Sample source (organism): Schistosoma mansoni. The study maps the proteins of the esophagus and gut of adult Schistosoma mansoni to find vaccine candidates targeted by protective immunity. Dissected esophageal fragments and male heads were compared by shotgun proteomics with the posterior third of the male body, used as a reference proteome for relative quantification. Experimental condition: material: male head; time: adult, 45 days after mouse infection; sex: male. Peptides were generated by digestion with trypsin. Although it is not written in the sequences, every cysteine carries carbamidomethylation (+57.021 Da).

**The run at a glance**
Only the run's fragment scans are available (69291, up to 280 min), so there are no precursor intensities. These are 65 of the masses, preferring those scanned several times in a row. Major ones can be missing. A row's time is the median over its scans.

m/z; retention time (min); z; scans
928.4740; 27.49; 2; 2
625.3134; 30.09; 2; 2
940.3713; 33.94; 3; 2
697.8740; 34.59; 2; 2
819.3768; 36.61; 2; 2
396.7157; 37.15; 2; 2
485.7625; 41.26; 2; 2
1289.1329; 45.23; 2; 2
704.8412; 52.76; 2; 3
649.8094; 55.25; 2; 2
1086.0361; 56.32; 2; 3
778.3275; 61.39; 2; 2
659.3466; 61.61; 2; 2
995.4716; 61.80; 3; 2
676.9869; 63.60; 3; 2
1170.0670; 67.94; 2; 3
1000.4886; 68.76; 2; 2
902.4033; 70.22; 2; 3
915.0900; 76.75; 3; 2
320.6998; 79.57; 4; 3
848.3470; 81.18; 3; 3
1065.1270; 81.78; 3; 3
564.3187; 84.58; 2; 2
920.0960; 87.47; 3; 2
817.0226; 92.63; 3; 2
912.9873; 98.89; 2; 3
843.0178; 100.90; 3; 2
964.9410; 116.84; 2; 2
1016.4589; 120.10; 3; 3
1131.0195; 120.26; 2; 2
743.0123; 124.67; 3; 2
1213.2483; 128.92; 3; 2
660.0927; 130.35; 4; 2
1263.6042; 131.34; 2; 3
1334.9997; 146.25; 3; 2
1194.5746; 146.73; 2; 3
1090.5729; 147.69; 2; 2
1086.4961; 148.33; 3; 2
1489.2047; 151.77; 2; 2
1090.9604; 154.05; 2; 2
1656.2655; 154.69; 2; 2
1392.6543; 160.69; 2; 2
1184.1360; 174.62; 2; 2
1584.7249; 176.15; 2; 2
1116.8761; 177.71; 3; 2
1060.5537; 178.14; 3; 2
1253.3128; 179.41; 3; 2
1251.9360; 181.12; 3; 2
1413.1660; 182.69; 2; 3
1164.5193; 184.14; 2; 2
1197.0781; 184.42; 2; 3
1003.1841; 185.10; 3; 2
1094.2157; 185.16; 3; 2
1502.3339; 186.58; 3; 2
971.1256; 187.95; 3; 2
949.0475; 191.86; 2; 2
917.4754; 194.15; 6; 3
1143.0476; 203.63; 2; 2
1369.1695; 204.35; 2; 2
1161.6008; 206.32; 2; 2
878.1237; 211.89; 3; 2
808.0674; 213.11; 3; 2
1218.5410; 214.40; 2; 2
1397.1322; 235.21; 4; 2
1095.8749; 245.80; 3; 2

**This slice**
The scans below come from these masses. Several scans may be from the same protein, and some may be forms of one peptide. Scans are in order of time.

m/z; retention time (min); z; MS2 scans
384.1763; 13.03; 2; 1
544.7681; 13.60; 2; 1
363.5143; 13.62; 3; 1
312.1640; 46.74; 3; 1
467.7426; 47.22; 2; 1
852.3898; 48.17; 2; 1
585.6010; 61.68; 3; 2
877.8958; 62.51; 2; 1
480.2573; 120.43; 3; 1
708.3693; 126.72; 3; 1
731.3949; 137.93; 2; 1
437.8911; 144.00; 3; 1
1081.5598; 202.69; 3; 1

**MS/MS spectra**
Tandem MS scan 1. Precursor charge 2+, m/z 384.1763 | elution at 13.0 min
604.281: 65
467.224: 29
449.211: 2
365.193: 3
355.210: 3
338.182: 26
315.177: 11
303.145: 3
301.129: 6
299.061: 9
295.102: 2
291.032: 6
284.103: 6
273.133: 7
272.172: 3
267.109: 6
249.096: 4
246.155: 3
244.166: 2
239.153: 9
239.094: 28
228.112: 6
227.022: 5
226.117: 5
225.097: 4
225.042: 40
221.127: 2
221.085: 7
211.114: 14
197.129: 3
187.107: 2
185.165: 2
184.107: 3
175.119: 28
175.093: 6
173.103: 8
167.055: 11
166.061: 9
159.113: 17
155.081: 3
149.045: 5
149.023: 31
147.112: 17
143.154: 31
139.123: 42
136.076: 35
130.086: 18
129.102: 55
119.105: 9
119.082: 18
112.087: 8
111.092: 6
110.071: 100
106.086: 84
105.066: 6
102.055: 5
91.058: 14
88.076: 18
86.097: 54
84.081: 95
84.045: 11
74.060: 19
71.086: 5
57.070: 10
First choice: no confident match

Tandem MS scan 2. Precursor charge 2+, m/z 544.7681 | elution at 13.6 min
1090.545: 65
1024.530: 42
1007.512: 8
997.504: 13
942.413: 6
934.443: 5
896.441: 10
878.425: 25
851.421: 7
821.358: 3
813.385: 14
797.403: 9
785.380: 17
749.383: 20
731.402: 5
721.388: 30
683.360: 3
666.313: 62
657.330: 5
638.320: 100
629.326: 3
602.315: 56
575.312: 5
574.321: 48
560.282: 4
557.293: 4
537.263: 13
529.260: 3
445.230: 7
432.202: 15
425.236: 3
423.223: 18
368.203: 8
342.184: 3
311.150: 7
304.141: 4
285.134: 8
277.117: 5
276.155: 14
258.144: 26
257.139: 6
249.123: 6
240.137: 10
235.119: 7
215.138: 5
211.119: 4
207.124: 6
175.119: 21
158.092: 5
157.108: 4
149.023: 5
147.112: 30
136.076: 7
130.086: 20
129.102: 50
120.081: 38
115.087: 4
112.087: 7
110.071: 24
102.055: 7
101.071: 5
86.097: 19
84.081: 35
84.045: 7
First choice: M(+15.99)RQPHFEK
Reliability: very high
Alternatives: -
Explained peaks:
147.112,y1 +K
276.155,y2 +E
423.223,y3 +F
560.282,y4 +H
657.330,y5 +P
785.380,y6 +Q
304.141,b2 +M(+15.99)R
432.202,b3 +Q
529.260,b4 +P
666.313,b5 +H
813.385,b6 +F
942.413,b7 +E
129.102,y1-H2O
130.086,y1-NH3
258.144,y2-H2O
368.203,b3-CH4SO
602.315,b5-CH4SO
749.383,b6-CH4SO
878.425,b7-CH4SO
638.320,a5
84.045,immonium E-H2O
84.081,immonium K-NH3
101.071,immonium Q
102.055,immonium E
110.071,immonium H
112.087,immonium R-NH3
120.081,immonium F

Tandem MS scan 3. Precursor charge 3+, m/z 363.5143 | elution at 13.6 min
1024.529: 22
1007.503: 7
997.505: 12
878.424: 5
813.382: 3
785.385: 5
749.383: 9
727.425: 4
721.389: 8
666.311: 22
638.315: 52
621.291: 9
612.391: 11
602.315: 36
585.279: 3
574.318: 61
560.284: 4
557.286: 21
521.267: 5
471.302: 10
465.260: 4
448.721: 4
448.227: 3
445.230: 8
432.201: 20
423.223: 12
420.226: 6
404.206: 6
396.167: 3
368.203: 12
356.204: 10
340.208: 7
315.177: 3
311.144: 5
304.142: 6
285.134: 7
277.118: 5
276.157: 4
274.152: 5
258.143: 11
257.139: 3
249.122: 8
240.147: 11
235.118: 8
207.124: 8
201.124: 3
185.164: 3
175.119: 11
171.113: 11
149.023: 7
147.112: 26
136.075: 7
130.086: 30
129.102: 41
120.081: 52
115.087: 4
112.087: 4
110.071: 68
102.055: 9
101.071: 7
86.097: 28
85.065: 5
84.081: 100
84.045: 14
The same neutral mass as scan 2, at another charge and at about the same time. Shared peaks include scan 2's b3, b5, b6, y1, y2, y3, y4 and y6.
First choice: M(+15.99)RQPHFEK
Reliability: very high
Alternatives: -
Explained peaks:
147.112,y1 +K
276.157,y2 +E
423.223,y3 +F
560.284,y4 +H
785.385,y6 +QP
304.142,b2 +M(+15.99)R
432.201,b3 +Q
666.311,b5 +PH
813.382,b6 +F
129.102,y1-H2O
130.086,y1-NH3
258.143,y2-H2O
240.147,b2-CH4SO
368.203,b3-CH4SO
602.315,b5-CH4SO
749.383,b6-CH4SO
878.424,b7-CH4SO
404.206,a3
638.315,a5
84.045,immonium E-H2O
84.081,immonium K-NH3
101.071,immonium Q
102.055,immonium E
110.071,immonium H
112.087,immonium R-NH3
120.081,immonium F

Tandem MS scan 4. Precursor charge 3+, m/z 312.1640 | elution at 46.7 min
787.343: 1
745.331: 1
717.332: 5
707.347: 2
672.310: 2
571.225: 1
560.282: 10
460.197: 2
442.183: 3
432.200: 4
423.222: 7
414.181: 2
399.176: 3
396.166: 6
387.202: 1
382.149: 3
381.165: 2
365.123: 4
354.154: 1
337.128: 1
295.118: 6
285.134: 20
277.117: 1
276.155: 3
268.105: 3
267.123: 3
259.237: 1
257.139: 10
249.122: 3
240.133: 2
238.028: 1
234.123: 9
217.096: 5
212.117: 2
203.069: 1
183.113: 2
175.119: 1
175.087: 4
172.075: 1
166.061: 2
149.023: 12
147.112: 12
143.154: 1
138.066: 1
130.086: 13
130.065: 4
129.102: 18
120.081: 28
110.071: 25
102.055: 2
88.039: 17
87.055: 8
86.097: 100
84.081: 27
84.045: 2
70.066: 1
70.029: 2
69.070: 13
First choice: INFHFEK
Reliability: very high
Alternatives: -
Explained peaks:
147.112,y1 +K
276.155,y2 +E
423.222,y3 +F
212.117,y3 2+
560.282,y4 +H
707.347,y5 +F
129.102,y1-H2O
130.086,y1-NH3
249.122,internal FE-CO
257.139,internal FH-CO
277.117,internal FE
285.134,internal FH
399.176,internal NFH
432.200,internal FHF
84.045,immonium E-H2O
84.081,immonium K-NH3
86.097,immonium L/I
87.055,immonium N
102.055,immonium E
110.071,immonium H
120.081,immonium F

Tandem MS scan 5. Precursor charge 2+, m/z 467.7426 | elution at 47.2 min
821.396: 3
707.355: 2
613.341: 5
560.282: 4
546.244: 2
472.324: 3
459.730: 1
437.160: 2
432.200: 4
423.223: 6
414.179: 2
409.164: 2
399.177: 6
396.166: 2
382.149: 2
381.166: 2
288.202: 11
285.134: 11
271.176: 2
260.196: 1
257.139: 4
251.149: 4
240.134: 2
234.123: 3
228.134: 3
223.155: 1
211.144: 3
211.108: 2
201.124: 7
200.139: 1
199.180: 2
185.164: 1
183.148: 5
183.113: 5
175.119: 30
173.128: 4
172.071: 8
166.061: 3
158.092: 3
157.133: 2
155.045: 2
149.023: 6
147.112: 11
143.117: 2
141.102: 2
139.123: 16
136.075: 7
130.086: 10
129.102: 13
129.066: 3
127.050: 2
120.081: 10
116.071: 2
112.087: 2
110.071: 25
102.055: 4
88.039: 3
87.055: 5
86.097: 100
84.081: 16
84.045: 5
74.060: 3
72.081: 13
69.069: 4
Same neutral mass as scan 4, at another charge and at about the same time. Shared peaks include that scan's y1, y3, y4 and y5.
First choice: INFHFEK
Reliability: very high
Alternatives: -
Explained peaks:
147.112,y1 +K
423.223,y3 +FE
560.282,y4 +H
707.355,y5 +F
821.396,y6 +N
228.134,b2 +IN
129.102,y1-H2O
130.086,y1-NH3
211.108,b2-NH3
200.139,a2
257.139,internal FH-CO
285.134,internal FH
396.166,internal HFE-H2O
399.177,internal NFH
414.179,internal HFE
432.200,internal FHF
546.244,internal NFHF
84.045,immonium E-H2O
84.081,immonium K-NH3
86.097,immonium L/I
87.055,immonium N
102.055,immonium E
110.071,immonium H
120.081,immonium F

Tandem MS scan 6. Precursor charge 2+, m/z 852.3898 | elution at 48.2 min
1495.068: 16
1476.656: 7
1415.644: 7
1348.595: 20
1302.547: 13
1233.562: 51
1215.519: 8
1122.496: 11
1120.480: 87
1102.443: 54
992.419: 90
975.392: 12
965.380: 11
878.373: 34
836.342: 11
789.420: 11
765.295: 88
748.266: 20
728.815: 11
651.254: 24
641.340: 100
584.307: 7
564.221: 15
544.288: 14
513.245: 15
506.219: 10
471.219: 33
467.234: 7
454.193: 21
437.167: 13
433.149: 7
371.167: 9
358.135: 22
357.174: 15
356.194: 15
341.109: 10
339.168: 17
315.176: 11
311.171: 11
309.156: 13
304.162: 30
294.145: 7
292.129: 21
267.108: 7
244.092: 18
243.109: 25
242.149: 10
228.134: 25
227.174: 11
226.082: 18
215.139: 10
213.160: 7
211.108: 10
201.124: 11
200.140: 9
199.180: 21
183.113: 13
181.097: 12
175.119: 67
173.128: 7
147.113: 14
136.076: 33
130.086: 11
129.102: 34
First choice: LNQDIQNINSNCDR
Reliability: very high
Alternatives: -
Explained peaks:
175.119,y1 +R
564.221,y4 +NCD
651.254,y5 +S
765.295,y6 +N
878.373,y7 +I
992.419,y8 +N
1120.480,y9 +Q
1233.562,y10 +I
1348.595,y11 +D
1476.656,y12 +Q
228.134,b2 +LN
356.194,b3 +Q
471.219,b4 +D
584.307,b5 +I
433.149,y3-NH3
748.266,y6-NH3
975.392,y8-NH3
211.108,b2-NH3
339.168,b3-NH3
454.193,b4-NH3
200.140,a2
242.149,internal IQ
243.109,internal NQ
244.092,internal QD
357.174,internal QDI
358.135,internal NQD

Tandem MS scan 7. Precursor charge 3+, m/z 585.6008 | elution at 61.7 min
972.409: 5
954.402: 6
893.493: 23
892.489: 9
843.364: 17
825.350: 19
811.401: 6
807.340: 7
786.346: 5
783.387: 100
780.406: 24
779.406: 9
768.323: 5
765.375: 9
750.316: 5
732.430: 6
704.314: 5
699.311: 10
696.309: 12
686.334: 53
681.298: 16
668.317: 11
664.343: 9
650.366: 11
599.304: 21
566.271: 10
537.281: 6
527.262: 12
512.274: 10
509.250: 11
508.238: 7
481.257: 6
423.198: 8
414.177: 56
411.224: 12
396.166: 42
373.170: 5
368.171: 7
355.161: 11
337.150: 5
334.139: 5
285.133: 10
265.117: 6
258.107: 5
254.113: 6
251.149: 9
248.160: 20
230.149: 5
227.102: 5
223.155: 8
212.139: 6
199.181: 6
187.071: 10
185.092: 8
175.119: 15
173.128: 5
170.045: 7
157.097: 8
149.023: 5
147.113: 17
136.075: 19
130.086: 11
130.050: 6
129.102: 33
First choice: EFHLGDSGEPSSTYTK
Reliability: very high
Alternatives: -
Explained peaks:
147.113,y1 +K
248.160,y2 +T
411.224,y3 +Y
512.274,y4 +T
599.304,y5 +S
686.334,y6 +S
783.387,y7 +P
414.177,b3 +EFH
527.262,b4 +L
699.311,b6 +GD
786.346,b7 +S
843.364,b8 +G
972.409,b9 +E
129.102,y1-H2O
130.086,y1-NH3
230.149,y2-H2O
668.317,y6-H2O
765.375,y7-H2O
396.166,b3-H2O
509.250,b4-H2O
566.271,b5-H2O
681.298,b6-H2O
768.323,b7-H2O
825.350,b8-H2O
954.402,b9-H2O
157.097,internal PS-CO
185.092,internal PS
187.071,internal GE
223.155,internal HL-CO
227.102,internal EP
251.149,internal HL
265.117,internal TY
285.133,internal FH
373.170,internal LGDS
423.198,internal HLGD
136.075,immonium Y

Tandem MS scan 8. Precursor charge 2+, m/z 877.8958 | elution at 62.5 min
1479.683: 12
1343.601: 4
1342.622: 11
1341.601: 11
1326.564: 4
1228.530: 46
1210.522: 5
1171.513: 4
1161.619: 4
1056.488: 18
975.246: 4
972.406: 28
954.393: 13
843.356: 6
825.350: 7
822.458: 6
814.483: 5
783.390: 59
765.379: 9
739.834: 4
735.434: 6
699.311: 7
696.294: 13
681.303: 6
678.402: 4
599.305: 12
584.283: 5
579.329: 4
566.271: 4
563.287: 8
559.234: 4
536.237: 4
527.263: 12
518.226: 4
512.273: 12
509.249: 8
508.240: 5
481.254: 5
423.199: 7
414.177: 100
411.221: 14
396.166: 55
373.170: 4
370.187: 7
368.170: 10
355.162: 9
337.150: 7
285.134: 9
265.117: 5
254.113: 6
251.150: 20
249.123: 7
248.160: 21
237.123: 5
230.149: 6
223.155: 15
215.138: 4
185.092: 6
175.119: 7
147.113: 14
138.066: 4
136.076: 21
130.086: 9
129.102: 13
Same neutral mass as scan 7, at another charge. The peaks in common include scan 7's b8, b9, y1, y2, y3, y4, y5 and y7.
First choice: EFHLGDSGEPSSTYTK
Reliability: very high
Alternatives: -
Explained peaks:
147.113,y1 +K
248.160,y2 +T
411.221,y3 +Y
512.273,y4 +T
599.305,y5 +S
783.390,y7 +PS
1056.488,y10 +SGE
1171.513,y11 +D
1228.530,y12 +G
1341.601,y13 +L
739.834,y14 2+ +H
414.177,b3 +EFH
527.263,b4 +L
584.283,b5 +G
699.311,b6 +D
843.356,b8 +SG
972.406,b9 +E
129.102,y1-H2O
130.086,y1-NH3
230.149,y2-H2O
765.379,y7-H2O
1210.522,y12-H2O
396.166,b3-H2O
509.249,b4-H2O
566.271,b5-H2O
681.303,b6-H2O
825.350,b8-H2O
954.393,b9-H2O
1326.564,b13-H2O
249.123,a2
185.092,internal PS
223.155,internal HL-CO
237.123,internal TY-CO
251.150,internal HL
265.117,internal TY
285.134,internal FH
373.170,internal LGDS
423.199,internal HLGD
536.237,internal PSSTY
136.076,immonium Y

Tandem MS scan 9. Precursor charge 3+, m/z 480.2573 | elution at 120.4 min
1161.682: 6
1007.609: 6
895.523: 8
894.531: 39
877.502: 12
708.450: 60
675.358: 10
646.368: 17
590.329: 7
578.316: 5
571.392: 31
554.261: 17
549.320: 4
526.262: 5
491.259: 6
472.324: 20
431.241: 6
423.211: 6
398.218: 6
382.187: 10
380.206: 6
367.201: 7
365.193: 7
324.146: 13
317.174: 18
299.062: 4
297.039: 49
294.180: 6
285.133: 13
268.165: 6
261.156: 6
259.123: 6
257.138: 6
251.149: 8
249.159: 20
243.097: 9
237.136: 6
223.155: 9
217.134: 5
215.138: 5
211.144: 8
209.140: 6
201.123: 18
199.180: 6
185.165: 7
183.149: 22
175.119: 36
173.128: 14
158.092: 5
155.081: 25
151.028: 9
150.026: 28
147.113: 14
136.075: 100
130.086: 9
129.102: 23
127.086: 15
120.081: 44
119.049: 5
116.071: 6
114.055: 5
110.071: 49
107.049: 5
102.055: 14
First choice: KYDFPLPFHFK
Reliability: very high
Alternatives: -
Explained peaks:
147.113,y1 +K
294.180,y2 +F
431.241,y3 +H
578.316,y4 +F
675.358,y5 +P
554.261,b4
129.102,y1-H2O
130.086,y1-NH3
526.262,a4
382.187,internal PFH
110.071,immonium H
120.081,immonium F
136.075,immonium Y
Probable second peptide in the scan: IYGPIWHVVVVR, 3+, precursor 479.95. Ions: y1 175.119, y4 472.324, y5 571.392, y6 708.450, y7 894.531, y8 1007.609

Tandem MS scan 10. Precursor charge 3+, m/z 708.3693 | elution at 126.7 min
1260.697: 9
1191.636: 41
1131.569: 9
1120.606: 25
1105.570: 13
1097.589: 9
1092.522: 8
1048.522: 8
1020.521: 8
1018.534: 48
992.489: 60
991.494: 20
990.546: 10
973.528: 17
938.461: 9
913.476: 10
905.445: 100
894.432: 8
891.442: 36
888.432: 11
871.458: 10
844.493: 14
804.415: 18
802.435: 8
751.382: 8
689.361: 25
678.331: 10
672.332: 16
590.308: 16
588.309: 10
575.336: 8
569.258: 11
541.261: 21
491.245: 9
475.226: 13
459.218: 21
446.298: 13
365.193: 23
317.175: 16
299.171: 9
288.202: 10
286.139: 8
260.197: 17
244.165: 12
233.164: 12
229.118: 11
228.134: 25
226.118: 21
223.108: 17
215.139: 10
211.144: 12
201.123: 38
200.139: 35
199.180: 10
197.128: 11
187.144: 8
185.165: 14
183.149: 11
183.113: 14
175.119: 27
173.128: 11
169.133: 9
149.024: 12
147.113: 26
First choice: INHPQLSDLLTSNDESVLK
Reliability: very high
Alternatives: -
Explained peaks:
147.113,y1 +K
260.197,y2 +L
446.298,y4 +SV
575.336,y5 +E
804.415,y7 +ND
891.442,y8 +S
992.489,y9 +T
1105.570,y10 +L
228.134,b2 +IN
365.193,b3 +H
590.308,b5 +PQ
905.445,b8 +LSD
1018.534,b9 +L
215.139,y4-NH3 2+
871.458,y16-NH3 2+
888.432,b8-NH3
200.139,a2
173.128,internal LS-CO
183.113,internal LS-H2O
201.123,internal LS
226.118,internal PQ
229.118,internal DL
541.261,internal PQLSD

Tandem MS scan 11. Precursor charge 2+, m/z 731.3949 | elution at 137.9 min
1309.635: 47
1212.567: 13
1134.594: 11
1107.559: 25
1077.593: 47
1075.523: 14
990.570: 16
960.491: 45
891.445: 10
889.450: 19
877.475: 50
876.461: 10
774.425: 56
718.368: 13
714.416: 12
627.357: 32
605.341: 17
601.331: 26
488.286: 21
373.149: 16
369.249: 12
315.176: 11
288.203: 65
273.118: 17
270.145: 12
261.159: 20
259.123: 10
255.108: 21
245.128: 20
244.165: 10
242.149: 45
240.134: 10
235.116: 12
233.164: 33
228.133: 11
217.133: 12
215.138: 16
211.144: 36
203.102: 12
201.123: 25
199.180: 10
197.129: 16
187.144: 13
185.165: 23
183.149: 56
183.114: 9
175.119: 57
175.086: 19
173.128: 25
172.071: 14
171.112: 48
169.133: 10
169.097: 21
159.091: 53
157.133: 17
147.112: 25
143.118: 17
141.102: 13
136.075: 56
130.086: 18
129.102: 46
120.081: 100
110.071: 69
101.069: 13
First choice: VAALFADFPAAVNR
Reliability: very high
Alternatives: -
Explained peaks:
175.119,y1 +R
627.357,y6
774.425,y7 +F
889.450,y8 +D
960.491,y9 +A
1107.559,y10 +F
171.112,b2 +VA
242.149,b3 +A
143.118,a2
240.134,internal PAA
120.081,immonium F

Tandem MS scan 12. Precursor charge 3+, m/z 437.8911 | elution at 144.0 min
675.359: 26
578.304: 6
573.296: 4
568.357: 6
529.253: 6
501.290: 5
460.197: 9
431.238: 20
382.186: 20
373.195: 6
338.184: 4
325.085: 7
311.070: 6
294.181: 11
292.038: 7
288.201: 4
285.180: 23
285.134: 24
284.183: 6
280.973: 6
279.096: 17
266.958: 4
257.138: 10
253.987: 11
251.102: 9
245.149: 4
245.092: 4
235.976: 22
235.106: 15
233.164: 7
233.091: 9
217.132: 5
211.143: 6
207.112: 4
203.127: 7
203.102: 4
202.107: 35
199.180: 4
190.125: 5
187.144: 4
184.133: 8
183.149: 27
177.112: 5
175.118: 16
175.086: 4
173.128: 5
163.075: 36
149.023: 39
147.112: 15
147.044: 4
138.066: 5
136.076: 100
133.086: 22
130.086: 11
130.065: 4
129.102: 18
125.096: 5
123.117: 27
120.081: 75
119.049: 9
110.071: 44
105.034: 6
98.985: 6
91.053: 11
First choice: YDFPLPFHFK as its M+1 isotope
Reliability: very high
Alternatives: -
Explained peaks:
147.112,y1 +K
294.181,y2 +F
431.238,y3 +H
578.304,y4 +F
675.359,y5 +P
338.184,y5 2+
279.096,b2 +YD
129.102,y1-H2O
130.086,y1-NH3
251.102,a2
382.186,internal PFH
529.253,internal PFHF
110.071,immonium H
120.081,immonium F
136.076,immonium Y

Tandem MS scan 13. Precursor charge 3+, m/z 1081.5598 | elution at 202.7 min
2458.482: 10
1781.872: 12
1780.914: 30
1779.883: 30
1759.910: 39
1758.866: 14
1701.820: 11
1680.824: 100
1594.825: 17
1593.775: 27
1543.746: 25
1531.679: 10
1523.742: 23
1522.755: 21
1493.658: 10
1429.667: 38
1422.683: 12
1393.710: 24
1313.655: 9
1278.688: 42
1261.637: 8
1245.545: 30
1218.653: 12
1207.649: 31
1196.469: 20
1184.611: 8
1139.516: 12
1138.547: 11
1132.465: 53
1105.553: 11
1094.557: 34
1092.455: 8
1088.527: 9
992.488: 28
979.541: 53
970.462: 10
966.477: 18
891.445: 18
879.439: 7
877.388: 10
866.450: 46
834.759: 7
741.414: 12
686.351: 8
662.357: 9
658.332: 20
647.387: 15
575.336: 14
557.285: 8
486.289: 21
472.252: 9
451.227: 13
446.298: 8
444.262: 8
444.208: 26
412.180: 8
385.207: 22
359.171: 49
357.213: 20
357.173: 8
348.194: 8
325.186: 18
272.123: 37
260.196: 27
Against scan 10, this peptide measures about 1119.57 Da heavier. Shared peaks include scan 10's y2, y4, y5, y8, y9 and y10.
First choice: IPNFWLTTFINHPQLSDLLTSNDESVLK
Reliability: high
Alternatives: -
Explained peaks:
260.196,y2 +LK
446.298,y4 +SV
575.336,y5 +E
891.445,y8 +SND
992.488,y9 +T
1105.553,y10 +L
1218.653,y11 +L
325.186,b3 +IPN
472.252,b4 +F
658.332,b5 +W
1088.527,y10-NH3
444.262,a4

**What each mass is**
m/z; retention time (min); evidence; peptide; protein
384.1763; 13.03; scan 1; unknown; -
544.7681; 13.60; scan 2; M(+15.99)RQPHFEK; Set, putative (G4LY72)
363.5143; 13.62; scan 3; M(+15.99)RQPHFEK; Set, putative (G4LY72)
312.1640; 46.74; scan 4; INFHFEK; Set, putative (G4LY72)
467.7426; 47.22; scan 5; INFHFEK; Set, putative (G4LY72)
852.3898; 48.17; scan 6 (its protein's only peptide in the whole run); LNQDIQNINSNCDR; Complex I-49kD (A0A5K4FC41) (rests on one peptide)
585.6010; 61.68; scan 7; EFHLGDSGEPSSTYTK; Set, putative (G4LY72)
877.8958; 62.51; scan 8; EFHLGDSGEPSSTYTK; Set, putative (G4LY72)
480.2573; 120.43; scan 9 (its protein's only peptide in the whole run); KYDFPLPFHFK; Trafficking protein particle complex subunit (G4M0U2) (rests on one peptide)
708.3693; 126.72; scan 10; INHPQLSDLLTSNDESVLK; Set, putative (G4LY72)
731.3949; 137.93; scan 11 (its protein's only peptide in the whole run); VAALFADFPAAVNR; Origin recognition complex subunit 3 (A0A3Q0KNI7) (rests on one peptide)
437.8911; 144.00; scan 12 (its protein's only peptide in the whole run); YDFPLPFHFK as its M+1 isotope; Trafficking protein particle complex subunit (G4M0U2) (rests on one peptide)
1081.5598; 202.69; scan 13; IPNFWLTTFINHPQLSDLLTSNDESVLK; Set, putative (G4LY72)

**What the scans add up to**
- Scans 2, 3, 4, 5, 7, 8, 10 and 13: 5 peptides of Set, putative (G4LY72). These scans cover residues 58-65, 73-100, 119-125 and 137-152 of its 254 residues.
- Scans 9 and 12: 2 peptides of Trafficking protein particle complex subunit (G4M0U2). These scans cover residues 31-41 of its 236 residues.